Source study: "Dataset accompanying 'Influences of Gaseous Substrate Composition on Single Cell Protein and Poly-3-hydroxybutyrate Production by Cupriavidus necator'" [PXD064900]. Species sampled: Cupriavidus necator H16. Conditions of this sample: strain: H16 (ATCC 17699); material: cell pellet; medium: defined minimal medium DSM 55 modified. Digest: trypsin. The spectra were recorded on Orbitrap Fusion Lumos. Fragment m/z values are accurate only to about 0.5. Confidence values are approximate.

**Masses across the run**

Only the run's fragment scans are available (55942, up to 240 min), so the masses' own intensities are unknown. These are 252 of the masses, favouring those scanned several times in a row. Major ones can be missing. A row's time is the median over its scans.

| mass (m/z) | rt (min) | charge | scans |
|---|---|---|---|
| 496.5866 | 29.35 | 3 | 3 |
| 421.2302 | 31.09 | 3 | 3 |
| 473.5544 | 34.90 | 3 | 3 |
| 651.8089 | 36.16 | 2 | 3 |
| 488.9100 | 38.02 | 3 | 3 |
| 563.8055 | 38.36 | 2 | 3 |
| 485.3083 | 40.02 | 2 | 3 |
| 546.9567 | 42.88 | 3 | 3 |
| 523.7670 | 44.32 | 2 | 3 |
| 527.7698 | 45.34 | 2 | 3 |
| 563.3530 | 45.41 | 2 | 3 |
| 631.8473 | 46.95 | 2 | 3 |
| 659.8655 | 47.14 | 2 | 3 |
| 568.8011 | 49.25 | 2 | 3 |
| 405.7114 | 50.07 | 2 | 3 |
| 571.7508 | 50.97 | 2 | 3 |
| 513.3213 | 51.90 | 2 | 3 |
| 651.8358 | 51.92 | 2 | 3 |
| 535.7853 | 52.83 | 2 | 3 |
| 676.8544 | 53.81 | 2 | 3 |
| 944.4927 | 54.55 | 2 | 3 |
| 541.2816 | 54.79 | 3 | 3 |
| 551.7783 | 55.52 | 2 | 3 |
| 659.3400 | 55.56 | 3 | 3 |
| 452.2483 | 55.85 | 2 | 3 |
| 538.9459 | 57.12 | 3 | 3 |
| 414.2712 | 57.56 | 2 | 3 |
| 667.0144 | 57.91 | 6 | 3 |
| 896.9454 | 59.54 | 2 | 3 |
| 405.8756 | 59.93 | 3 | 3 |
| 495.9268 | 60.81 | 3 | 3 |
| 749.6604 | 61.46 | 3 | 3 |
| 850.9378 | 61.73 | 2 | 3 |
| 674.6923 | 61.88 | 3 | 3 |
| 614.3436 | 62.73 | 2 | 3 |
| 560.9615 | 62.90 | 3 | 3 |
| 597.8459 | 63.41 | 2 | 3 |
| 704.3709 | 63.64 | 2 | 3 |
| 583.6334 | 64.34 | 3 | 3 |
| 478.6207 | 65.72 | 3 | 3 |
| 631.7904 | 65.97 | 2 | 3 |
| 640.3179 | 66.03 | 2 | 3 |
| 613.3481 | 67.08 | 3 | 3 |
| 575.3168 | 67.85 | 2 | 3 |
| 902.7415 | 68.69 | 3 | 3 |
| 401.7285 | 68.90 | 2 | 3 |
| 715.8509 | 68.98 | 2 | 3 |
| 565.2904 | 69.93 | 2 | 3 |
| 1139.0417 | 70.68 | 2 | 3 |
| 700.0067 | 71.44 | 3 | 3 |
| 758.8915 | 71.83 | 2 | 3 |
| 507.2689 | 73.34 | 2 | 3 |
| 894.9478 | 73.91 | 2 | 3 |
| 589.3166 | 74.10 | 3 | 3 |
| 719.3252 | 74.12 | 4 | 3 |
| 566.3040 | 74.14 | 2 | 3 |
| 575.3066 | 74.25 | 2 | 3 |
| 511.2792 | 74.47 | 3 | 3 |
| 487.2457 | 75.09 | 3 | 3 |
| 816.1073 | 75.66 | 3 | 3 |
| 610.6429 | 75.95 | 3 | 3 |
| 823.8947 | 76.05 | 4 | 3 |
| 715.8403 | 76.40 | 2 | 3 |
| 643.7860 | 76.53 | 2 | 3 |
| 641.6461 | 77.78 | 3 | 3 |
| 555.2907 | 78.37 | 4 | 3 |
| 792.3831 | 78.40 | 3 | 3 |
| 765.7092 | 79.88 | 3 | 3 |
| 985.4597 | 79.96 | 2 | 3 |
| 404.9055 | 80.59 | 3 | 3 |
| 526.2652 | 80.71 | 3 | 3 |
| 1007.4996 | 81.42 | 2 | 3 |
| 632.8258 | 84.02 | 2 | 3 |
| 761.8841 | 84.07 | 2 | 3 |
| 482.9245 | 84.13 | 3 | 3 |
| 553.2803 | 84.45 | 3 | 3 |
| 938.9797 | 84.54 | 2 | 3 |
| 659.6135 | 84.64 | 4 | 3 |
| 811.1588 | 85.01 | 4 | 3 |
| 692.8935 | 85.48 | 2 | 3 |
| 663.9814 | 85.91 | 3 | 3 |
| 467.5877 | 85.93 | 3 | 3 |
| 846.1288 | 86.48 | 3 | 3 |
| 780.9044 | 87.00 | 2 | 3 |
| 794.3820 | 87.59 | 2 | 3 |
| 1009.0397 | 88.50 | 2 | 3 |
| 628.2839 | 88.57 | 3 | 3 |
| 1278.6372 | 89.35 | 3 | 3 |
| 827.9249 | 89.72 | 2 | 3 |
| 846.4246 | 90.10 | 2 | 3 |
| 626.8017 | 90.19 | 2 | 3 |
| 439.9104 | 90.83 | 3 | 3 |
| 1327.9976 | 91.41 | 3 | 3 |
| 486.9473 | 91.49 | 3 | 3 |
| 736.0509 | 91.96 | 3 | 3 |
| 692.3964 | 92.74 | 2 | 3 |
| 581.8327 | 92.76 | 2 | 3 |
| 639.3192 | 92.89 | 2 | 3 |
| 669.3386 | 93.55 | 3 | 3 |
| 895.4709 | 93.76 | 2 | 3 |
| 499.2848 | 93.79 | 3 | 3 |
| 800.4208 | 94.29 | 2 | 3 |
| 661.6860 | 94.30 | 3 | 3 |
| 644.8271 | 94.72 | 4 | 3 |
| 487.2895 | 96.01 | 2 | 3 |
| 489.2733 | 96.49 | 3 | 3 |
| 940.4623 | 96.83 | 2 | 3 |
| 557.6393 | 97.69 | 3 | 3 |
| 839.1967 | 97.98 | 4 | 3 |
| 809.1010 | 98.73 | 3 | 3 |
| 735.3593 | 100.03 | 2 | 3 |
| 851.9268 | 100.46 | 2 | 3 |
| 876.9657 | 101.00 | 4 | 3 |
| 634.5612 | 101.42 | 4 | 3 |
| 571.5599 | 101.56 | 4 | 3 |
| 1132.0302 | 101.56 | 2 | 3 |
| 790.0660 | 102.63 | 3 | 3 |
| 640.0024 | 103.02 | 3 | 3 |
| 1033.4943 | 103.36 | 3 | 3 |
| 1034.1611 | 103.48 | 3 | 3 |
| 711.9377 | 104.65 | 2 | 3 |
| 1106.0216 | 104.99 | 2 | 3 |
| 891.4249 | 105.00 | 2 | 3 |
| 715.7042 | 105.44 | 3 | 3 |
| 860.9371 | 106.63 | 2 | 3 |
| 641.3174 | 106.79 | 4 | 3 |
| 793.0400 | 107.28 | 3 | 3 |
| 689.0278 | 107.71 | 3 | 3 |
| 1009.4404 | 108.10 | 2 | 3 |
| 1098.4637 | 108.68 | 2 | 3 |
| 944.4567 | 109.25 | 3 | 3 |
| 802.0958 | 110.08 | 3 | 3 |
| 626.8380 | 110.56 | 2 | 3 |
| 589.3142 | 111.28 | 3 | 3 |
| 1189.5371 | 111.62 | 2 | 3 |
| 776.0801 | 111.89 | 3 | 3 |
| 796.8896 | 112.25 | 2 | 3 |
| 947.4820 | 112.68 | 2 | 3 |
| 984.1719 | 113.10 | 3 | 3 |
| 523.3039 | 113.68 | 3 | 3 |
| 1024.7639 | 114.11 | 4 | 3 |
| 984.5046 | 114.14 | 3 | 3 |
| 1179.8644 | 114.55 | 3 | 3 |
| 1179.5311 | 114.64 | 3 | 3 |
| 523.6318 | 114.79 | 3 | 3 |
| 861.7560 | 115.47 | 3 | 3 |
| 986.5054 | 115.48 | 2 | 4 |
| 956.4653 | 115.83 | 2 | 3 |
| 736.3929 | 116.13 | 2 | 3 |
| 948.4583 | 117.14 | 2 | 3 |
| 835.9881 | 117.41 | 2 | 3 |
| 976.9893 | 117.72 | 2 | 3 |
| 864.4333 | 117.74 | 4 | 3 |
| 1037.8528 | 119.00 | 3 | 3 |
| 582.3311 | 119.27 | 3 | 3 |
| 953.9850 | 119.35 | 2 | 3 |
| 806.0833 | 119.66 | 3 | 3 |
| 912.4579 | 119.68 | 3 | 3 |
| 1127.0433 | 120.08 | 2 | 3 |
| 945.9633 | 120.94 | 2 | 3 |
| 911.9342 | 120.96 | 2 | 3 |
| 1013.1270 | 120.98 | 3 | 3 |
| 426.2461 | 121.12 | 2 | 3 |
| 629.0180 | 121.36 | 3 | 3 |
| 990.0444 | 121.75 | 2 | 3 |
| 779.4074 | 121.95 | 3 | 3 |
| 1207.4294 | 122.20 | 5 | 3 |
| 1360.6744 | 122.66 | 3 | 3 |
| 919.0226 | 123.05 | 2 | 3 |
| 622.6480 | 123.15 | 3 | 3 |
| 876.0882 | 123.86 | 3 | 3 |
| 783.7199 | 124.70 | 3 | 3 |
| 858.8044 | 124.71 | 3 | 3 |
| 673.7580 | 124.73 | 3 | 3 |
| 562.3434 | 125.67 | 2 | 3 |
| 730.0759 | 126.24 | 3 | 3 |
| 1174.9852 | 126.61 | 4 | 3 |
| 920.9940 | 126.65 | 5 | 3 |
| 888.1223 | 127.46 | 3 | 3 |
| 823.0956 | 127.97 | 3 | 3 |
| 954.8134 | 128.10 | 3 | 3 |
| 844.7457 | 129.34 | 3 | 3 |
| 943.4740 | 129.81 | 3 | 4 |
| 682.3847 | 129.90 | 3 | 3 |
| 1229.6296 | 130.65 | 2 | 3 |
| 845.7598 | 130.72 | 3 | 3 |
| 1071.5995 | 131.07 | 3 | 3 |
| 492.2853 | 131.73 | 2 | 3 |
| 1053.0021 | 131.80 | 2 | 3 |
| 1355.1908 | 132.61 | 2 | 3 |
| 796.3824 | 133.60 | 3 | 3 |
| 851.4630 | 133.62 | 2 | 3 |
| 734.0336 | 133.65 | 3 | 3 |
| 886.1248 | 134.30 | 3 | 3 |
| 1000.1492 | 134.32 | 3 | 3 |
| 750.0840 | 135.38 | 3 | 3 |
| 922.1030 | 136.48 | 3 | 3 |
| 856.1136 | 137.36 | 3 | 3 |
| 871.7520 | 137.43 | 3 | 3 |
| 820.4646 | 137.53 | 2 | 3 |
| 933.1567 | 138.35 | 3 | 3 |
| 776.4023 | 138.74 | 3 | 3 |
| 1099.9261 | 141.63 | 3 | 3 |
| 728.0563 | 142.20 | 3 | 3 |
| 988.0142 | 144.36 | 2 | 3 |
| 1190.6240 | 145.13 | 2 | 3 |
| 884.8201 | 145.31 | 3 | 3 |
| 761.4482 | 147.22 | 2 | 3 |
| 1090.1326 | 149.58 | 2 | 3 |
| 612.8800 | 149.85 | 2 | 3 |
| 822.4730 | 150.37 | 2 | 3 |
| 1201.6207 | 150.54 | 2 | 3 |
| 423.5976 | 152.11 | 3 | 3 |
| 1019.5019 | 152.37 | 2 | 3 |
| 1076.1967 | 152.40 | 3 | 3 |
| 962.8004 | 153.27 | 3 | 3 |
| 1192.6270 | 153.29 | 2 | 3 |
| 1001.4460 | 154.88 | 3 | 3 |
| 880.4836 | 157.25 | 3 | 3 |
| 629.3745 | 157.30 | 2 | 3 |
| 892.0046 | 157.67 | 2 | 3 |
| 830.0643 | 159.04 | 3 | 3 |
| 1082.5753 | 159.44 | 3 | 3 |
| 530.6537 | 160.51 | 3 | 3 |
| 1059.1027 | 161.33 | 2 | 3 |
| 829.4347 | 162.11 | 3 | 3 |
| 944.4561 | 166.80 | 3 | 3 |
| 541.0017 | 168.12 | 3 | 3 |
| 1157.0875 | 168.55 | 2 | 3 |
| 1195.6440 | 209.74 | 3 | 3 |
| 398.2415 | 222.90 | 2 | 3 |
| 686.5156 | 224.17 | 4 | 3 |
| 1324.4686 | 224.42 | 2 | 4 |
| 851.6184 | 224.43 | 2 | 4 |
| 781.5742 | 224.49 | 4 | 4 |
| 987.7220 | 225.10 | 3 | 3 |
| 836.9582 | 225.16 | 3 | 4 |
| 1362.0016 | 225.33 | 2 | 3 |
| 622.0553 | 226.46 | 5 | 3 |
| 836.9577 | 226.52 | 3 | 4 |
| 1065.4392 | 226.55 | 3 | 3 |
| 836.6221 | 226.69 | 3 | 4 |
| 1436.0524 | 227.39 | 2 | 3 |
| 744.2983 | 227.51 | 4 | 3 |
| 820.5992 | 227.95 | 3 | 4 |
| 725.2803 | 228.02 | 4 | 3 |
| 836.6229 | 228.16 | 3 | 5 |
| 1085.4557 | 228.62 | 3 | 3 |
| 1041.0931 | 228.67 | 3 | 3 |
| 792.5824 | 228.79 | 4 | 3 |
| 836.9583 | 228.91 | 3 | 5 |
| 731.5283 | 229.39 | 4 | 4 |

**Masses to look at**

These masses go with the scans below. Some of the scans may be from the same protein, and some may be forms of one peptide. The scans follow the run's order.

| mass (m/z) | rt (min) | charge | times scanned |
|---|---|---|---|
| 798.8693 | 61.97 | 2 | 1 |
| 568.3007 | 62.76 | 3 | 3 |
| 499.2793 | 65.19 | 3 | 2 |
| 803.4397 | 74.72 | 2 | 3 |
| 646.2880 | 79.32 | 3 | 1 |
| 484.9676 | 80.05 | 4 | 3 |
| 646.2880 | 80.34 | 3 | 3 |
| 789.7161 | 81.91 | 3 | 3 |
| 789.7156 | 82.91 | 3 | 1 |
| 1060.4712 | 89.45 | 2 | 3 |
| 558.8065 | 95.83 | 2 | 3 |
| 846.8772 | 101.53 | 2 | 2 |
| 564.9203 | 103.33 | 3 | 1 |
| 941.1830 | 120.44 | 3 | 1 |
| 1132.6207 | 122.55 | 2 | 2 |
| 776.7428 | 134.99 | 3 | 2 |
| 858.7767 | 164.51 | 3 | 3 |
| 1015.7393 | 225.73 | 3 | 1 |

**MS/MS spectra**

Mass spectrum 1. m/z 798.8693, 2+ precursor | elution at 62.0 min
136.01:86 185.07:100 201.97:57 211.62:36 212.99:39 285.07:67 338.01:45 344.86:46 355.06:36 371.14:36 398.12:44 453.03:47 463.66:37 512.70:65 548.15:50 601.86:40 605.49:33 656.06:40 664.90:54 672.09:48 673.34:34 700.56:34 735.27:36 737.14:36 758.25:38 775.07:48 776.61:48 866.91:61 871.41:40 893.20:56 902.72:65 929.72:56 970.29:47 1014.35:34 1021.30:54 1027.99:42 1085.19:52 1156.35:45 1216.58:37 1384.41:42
Matches:
* VINNADEM(+15.99)QIDYR: high, 99%
Protein: ABC transporter substrate-binding protein (ttg2, Q0JZ67)
Assignments: imm Y 136.01, a2 185.07, b2 212.99, y2 338.01, y3 453.03, y7 970.29, y8 1085.19, y9 1156.35, y11 1384.41

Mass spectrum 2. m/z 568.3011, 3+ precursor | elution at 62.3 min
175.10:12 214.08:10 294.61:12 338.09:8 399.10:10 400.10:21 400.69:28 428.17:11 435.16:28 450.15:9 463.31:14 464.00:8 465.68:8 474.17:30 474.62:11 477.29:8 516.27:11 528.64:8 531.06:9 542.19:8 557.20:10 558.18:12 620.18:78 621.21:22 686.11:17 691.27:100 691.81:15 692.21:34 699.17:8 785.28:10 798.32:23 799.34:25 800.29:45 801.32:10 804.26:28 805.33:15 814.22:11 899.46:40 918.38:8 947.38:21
Matches:
* SNKQVEVNIAGQPYR: high, 99%
Protein: Cell division protein ZapA (H16_A2974, Q0K7H1)
Assignments: y1 175.10, y2 338.09, y3 435.16, b8++ 450.15, b10++ 542.19, b5 557.20, y5 620.18, y5 iso1 621.21, b6 686.11, y6 691.27, b7 785.28, y7 804.26, y7 iso1 805.33, b8 899.46, y8 918.38

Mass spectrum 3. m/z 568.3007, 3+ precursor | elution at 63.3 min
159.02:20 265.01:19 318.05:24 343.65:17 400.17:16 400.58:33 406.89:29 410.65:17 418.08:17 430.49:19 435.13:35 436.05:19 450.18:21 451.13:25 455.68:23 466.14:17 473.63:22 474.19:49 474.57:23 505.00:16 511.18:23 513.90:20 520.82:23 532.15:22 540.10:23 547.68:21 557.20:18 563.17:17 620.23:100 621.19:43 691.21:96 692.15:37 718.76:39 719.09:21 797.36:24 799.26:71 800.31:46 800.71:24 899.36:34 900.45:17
The same precursor as scan 2. The peaks in common include scan 2's b5, b8, b8++, y3, y5 and y6.
Matches:
* SNKQVEVNIAGQPYR: high, 99%
Protein: Cell division protein ZapA (H16_A2974, Q0K7H1)
Assignments: b6++ 343.65, y3-NH3 418.08, y3 435.13, b8++ 450.18, b5-NH3 540.10, b5 557.20, y4 563.17, y5 620.23, y5 iso1 621.19, y6 691.21, y6 iso1 692.15, b8 899.36, b8 iso1 900.45

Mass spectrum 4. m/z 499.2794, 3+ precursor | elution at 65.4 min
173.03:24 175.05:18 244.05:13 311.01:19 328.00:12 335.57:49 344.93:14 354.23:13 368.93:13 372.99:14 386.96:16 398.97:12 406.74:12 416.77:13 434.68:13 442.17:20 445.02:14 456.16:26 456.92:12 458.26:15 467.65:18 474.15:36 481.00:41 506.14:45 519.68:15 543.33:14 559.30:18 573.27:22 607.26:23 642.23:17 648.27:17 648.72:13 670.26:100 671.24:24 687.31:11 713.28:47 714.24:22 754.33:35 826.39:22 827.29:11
Matches:
* KQQAEGAIPVDAIR: high, 99%
Protein: Cell division protein ZapA (H16_A2974, Q0K7H1)
Assignments: y1 175.05, y6++ 335.57, b4 or y9++ 456.16, y4 474.15, y5 573.27, b6 642.23, y6 670.26, y6 iso1 671.24, b7 713.28, b7 iso1 714.24, b8 826.39, b8 iso1 827.29

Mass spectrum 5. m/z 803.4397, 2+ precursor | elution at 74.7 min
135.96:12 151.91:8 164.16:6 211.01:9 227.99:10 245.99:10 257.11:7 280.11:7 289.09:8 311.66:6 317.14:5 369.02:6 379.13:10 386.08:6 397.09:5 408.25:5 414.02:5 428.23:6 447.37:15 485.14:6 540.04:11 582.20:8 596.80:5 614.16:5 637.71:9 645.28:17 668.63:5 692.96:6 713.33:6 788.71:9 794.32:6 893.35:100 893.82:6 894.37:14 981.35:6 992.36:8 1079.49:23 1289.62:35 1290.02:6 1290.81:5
Matches:
* STGAPISVPVGHGTLGR: fairly high, 90%
Protein: ATP synthase subunit beta (atpD, Q0K5M7)
Assignments: b3-H2O 227.99, b3 245.99, a4 289.09, b4 317.14, a5 386.08, b5-NH3 397.09, b5 414.02, y4-H2O 428.23, y9++ 447.37, y5-H2O 485.14, y11++ 540.04, y12++ 596.80, b7 614.16, y13++ 645.28, b8 713.33, p-H2O++ 794.32, y9 893.35, y10 992.36, y11 1079.49, y13 1289.62

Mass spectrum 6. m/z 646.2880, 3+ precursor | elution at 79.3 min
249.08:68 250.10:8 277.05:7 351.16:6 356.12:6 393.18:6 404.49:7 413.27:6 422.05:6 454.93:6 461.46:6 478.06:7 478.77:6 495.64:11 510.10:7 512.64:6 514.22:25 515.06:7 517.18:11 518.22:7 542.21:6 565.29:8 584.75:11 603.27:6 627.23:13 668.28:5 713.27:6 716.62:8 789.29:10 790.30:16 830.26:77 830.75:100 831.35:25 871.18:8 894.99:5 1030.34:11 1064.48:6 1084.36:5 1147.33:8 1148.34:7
Matches:
* GGEVM(+15.99)HDEFEYLTHTR: fairly high, 90%
Protein: Uncharacterized protein (H16_A2510, Q0K8S3)
Assignments: y3 413.27, b9++ 510.10, y4 514.22, y4 iso1 515.06, y5 627.23, y12-NH3++ or y12-H2O++ 789.29, y6 790.30, b8 871.18, b10 1147.33

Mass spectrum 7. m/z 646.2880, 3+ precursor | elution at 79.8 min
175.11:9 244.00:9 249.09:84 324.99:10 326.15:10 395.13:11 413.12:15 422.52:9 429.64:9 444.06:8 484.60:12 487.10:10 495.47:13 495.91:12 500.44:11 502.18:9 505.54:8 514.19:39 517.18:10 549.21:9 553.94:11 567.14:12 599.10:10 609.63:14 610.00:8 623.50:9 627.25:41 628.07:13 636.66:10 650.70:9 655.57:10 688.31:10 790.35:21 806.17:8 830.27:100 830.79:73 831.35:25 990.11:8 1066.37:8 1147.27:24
The same precursor as scan 6. The peaks in common include scan 6's b10, y3, y4, y5 and y6.
Matches:
* GGEVM(+15.99)HDEFEYLTHTR: high, 99%
Protein: Uncharacterized protein (H16_A2510, Q0K8S3)
Assignments: y1 175.11, b3 244.00, b4-H2O 324.99, y3-H2O 395.13, y3 413.12, y4 514.19, y5 627.25, y5 iso1 628.07, b11++ or y10++ 655.57, y6 790.35, y8 1066.37, b10 1147.27

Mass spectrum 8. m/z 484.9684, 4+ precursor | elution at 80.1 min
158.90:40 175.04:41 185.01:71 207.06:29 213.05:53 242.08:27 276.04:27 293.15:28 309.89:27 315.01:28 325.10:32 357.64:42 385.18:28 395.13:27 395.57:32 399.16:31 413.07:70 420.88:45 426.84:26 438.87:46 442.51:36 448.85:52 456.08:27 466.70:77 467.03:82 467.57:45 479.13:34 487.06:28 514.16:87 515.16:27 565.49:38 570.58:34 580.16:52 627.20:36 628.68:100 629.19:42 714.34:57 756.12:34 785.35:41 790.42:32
Same neutral mass as scan 6, at another charge. Shared peaks include that scan's y3, y4 and y6.
Matches:
* GGEVM(+15.99)HDEFEYLTHTR: high, 99%
Protein: Uncharacterized protein (H16_A2510, Q0K8S3)
Assignments: y1 175.04, y3++ 207.06, y2 276.04, a4 315.01, b4-H2O 325.10, y3-H2O 395.13, y9+++ 399.16, y3 413.07, y4 514.16, y4 iso1 515.16, b6 or y5 627.20, y6 790.42

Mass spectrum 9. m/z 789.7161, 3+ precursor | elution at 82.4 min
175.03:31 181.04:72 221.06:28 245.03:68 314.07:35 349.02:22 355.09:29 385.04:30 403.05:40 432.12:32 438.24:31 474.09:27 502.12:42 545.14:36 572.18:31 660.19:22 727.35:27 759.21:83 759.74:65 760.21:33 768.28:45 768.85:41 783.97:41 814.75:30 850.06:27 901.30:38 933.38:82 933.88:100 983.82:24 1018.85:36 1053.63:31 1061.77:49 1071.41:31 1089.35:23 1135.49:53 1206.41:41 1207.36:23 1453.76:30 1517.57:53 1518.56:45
Matches:
* M(+15.99)PSAVGYQPTLAEEM(+15.99)GKLQER: high, 99%
Protein: ATP synthase subunit beta (atpD, Q0K5M7)
Assignments: y1 175.03, b2 245.03, b4-H2O 385.04, b4 403.05, y3 432.12, b5 502.12, y4 545.14, b11-H2O++ 572.18, y11++ 660.19, y13++ 759.21, p-H2O+++ 783.97, y14-NH3++ or y14-H2O++ 814.75, y16++ 933.88, y18++ 1018.85, y19++ 1061.77, y9 1135.49, y10 1206.41, y10 iso1 1207.36, y13 1517.57, y13 iso1 1518.56

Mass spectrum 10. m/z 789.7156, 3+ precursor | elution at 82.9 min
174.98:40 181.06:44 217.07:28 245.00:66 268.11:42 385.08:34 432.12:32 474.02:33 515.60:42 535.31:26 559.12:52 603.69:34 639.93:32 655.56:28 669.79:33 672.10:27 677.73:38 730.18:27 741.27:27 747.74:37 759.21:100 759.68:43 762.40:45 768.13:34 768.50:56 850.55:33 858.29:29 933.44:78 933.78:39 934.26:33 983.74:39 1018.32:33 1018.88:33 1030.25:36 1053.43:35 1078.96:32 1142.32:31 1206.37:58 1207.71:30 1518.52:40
The same precursor as scan 9. The peaks in common include scan 9's b2, y1, y3, y10, y13++ and y16++.
Matches:
* M(+15.99)PSAVGYQPTLAEEM(+15.99)GKLQER: fairly high, 90%
Protein: ATP synthase subunit beta (atpD, Q0K5M7)
Assignments: y1 174.98, a2 or y3++ 217.07, b2 245.00, b4-H2O 385.08, y3 432.12, b10-H2O++ 515.60, b6 559.12, y10++ 603.69, y17+++ 655.56, b13-H2O++ 672.10, y6 730.18, y13++ 759.21, y16++ 933.44, y18++ 1018.32, y10 1206.37

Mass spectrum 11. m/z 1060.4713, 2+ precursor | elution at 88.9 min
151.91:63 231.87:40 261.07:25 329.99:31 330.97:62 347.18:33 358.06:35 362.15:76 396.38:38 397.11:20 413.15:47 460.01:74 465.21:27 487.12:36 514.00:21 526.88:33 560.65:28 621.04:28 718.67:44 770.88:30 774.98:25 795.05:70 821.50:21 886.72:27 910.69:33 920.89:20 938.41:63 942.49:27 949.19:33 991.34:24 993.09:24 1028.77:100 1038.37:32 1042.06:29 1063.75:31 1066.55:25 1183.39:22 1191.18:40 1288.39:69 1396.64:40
Matches:
* VVELEDM(+15.99)PAESEEDAIDGR: high, 99%
Protein: Uncharacterized protein (H16_A2510, Q0K8S3)
Assignments: y2 231.87, y3 347.18, y4 460.01, y5-NH3 514.00, y10++ 560.65, y13++ 718.67, y7 774.98, y9 991.34, y11 1191.18, y12 1288.39

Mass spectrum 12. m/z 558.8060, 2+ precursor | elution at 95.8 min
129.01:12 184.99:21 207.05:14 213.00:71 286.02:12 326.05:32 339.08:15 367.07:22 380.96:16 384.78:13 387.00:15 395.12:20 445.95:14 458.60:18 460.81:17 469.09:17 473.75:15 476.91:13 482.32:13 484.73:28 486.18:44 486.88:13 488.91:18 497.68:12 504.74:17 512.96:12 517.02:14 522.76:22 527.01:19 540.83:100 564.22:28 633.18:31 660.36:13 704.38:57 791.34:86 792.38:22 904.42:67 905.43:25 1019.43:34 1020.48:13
Matches:
* PDLSAFPITR: high, 99%
Protein: Glutathione S-transferase (H16_B0571, Q0K3Q6)
Assignments: a2 184.99, b2 213.00, b3 326.05, b4-H2O 395.12, y4-NH3 469.09, y4 486.18, y5 633.18, y6 704.38, y7 791.34, y7 iso1 792.38, y8 904.42, y8 iso1 905.43, y9 1019.43, y9 iso1 1020.48

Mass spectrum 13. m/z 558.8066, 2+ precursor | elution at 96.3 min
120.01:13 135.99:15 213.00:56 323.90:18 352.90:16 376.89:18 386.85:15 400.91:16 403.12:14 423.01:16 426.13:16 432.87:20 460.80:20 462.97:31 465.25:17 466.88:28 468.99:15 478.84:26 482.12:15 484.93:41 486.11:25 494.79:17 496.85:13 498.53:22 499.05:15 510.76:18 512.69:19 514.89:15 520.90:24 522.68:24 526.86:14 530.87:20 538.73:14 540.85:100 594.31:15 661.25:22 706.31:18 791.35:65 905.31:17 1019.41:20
The same precursor as scan 12. The peaks in common include scan 12's b2, y7 and y9.
Matches:
* PDLSAFPITR: high, 98%
Protein: Glutathione S-transferase (H16_B0571, Q0K3Q6)
Assignments: imm F 120.01, b2 213.00, y6++ 352.90, y7 791.35, y9 1019.41

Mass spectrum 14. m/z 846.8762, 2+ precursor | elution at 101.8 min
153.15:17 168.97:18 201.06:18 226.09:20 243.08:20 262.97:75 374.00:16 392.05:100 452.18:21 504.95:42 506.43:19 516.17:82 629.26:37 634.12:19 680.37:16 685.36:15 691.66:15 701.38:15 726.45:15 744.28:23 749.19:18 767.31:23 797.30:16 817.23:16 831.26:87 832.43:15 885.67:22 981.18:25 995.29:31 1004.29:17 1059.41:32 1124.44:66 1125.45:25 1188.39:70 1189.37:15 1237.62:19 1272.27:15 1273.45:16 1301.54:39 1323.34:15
Matches:
* M(+15.99)DEIEDLSDLPM(+15.99)PR: high, 99%
Protein: Uncharacterized protein (H16_A2510, Q0K8S3)
Assignments: b2 262.97, b3-H2O 374.00, b3 392.05, b4 504.95, y4 516.17, y5 629.26, b5 634.12, y6 744.28, b6 749.19, y7 831.26, y7 iso1 832.43, y9 1059.41, y10 1188.39, y10 iso1 1189.37, y11 1301.54

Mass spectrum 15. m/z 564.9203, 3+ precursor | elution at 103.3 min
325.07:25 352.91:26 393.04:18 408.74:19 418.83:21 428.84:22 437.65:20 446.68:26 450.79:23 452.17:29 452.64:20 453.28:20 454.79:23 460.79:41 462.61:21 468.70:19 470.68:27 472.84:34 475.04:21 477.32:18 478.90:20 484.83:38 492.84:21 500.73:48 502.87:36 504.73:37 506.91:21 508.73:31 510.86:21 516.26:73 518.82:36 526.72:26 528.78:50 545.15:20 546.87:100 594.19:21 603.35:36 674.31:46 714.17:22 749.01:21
Matches:
* M(+15.99)DEIEDLSDLPM(+15.99)PR: fairly high, 85%
Protein: Uncharacterized protein (H16_A2510, Q0K8S3)
Assignments: y8++ 472.84, y4 516.26

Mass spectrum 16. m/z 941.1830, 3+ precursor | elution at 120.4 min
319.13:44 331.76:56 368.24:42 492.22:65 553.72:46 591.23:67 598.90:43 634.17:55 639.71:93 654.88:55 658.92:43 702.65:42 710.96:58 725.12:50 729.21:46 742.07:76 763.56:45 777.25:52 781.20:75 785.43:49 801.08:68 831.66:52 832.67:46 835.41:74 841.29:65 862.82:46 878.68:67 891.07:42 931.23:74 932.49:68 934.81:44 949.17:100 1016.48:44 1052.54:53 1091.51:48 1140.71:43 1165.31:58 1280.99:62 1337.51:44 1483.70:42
Matches: none found

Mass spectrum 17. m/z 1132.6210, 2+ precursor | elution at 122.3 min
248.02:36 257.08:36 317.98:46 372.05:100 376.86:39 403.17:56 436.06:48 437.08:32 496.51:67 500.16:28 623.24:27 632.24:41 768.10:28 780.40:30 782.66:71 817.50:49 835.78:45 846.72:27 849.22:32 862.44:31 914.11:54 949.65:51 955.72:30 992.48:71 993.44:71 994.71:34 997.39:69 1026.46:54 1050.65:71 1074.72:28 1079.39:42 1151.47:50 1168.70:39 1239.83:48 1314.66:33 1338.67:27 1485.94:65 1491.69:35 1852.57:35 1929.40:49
Matches:
* LM(+15.99)AANPDAILIAGAGTPSVLPQK: fairly high, 90%
Protein: ABC transporter substrate-binding protein (H16_A3003, Q0K7E2)
Assignments: y2-H2O 257.08, y3 372.05, b4 403.17, b5-NH3 500.16, y7 or y16++ 768.10, y10 997.39, b10 1026.46, b14 1338.67

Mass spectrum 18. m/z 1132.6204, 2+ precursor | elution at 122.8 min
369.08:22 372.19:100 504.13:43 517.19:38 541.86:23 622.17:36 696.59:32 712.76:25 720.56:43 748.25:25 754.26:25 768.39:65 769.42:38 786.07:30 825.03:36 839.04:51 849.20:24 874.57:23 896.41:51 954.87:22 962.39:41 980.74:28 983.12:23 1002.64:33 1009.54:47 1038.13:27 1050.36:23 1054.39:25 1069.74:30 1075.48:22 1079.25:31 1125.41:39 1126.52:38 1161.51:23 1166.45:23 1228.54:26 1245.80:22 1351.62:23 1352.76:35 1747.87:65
Matches:
* LM(+15.99)AANPDAILIAGAGTPSVLPQK: fairly high, 90%
Protein: ABC transporter substrate-binding protein (H16_A3003, Q0K7E2)
Assignments: y3 372.19, b5 517.19, y7 768.39, y7 iso1 769.42, y18++ 874.57, b9-NH3 896.41, y21++ 1002.64, b10-NH3 1009.54, y11 1054.39, y12 1125.41, y14 1351.62, y18 1747.87

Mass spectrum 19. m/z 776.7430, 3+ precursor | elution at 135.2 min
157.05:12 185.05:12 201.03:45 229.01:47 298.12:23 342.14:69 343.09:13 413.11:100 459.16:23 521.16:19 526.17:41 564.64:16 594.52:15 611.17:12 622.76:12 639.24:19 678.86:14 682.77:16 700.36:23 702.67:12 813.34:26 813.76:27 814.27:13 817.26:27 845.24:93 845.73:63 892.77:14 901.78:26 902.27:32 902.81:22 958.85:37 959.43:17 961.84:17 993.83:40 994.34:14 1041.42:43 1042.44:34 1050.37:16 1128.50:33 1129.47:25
Matches:
* DIIAILGM(+15.99)DELSPEDKLAVNR: high, 99%
Protein: ATP synthase subunit beta (atpD, Q0K5M7)
Assignments: y1-H2O 157.05, a2 201.03, b2 229.01, b3 342.14, b4 413.11, y4 459.16, y9++ 521.16, b5 526.17, y10++ 564.64, b6 or y17+++ 639.24, y6 700.36, y14++ 817.26, y15++ 845.24, y16++ 902.27, y17++ 958.85, b18-H2O++ 961.84, y18++ 993.83, y9 1041.42, y9 iso1 1042.44, y19++ 1050.37, y10 1128.50, y10 iso1 1129.47

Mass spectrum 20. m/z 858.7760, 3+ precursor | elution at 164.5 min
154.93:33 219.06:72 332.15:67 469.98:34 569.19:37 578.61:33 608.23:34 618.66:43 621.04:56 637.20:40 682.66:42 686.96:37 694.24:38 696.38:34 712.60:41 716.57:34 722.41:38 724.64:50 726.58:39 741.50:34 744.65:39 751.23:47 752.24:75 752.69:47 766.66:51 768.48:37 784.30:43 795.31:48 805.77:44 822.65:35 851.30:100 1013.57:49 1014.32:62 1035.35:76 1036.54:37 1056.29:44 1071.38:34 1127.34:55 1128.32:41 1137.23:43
Matches:
* FAIAPENEAALLEAVALVDTQM(+15.99)NK: fairly high, 90%
Protein: Cell division protein ZapA (H16_A2974, Q0K7H1)
Assignments: b2 219.06, b3 332.15, b12++ 621.04, y5 637.20, y13++ 724.64, y6 752.24, b16++ 805.77, y7 851.30, b10 1014.32, y9 1035.35, y9 iso1 1036.54

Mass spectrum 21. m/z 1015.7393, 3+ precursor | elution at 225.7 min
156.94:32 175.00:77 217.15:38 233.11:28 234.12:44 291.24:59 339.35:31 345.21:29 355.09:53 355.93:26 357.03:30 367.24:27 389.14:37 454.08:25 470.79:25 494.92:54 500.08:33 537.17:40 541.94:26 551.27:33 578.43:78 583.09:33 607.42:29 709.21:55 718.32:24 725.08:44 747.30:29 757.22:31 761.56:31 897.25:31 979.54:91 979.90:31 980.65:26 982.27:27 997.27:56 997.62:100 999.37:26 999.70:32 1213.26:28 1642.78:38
Matches: not identified

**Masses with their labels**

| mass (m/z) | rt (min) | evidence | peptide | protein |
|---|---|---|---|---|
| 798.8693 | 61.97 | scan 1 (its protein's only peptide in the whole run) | VINNADEM(+15.99)QIDYR | ttg2 (rests on one peptide) |
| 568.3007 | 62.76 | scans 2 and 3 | SNKQVEVNIAGQPYR | Cell division protein ZapA (Q0K7H1) |
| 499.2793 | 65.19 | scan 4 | KQQAEGAIPVDAIR | Cell division protein ZapA (Q0K7H1) |
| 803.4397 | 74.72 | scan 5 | STGAPISVPVGHGTLGR | atpD |
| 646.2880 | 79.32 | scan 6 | GGEVM(+15.99)HDEFEYLTHTR | Uncharacterized protein (Q0K8S3) |
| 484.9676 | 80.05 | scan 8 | GGEVM(+15.99)HDEFEYLTHTR | Uncharacterized protein (Q0K8S3) |
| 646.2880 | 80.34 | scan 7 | GGEVM(+15.99)HDEFEYLTHTR | Uncharacterized protein (Q0K8S3) |
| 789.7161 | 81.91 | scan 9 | M(+15.99)PSAVGYQPTLAEEM(+15.99)GKLQER | atpD |
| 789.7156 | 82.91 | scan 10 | M(+15.99)PSAVGYQPTLAEEM(+15.99)GKLQER | atpD |
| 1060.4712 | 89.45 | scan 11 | VVELEDM(+15.99)PAESEEDAIDGR | Uncharacterized protein (Q0K8S3) |
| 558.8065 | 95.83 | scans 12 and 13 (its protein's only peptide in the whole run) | PDLSAFPITR | Glutathione S-transferase (Q0K3Q6) (rests on one peptide) |
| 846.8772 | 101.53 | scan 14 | M(+15.99)DEIEDLSDLPM(+15.99)PR | Uncharacterized protein (Q0K8S3) |
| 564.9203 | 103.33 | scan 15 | M(+15.99)DEIEDLSDLPM(+15.99)PR | Uncharacterized protein (Q0K8S3) |
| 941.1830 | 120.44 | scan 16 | unknown | - |
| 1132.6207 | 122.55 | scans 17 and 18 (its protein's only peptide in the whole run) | LM(+15.99)AANPDAILIAGAGTPSVLPQK | ABC transporter substrate-binding protein (Q0K7E2) (rests on one peptide) |
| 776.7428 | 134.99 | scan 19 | DIIAILGM(+15.99)DELSPEDKLAVNR | atpD |
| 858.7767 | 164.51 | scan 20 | FAIAPENEAALLEAVALVDTQM(+15.99)NK | Cell division protein ZapA (Q0K7H1) |
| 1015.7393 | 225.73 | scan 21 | unknown | - |

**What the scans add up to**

- Scans 2, 3, 4 and 20: 3 peptides of Cell division protein ZapA (H16_A2974, Q0K7H1). These scans cover residues 2-40 and 71-84 of its 110 residues.
- Scans 5, 9, 10 and 19: 3 peptides of ATP synthase subunit beta (atpD, Q0K5M7). These scans cover residues 77-93, 268-288 and 379-399 of its 467 residues.
- Scans 6, 7, 8, 11, 14 and 15: 3 peptides of Uncharacterized protein (H16_A2510, Q0K8S3). These scans cover residues 1-14, 26-41 and 49-67 of its 125 residues.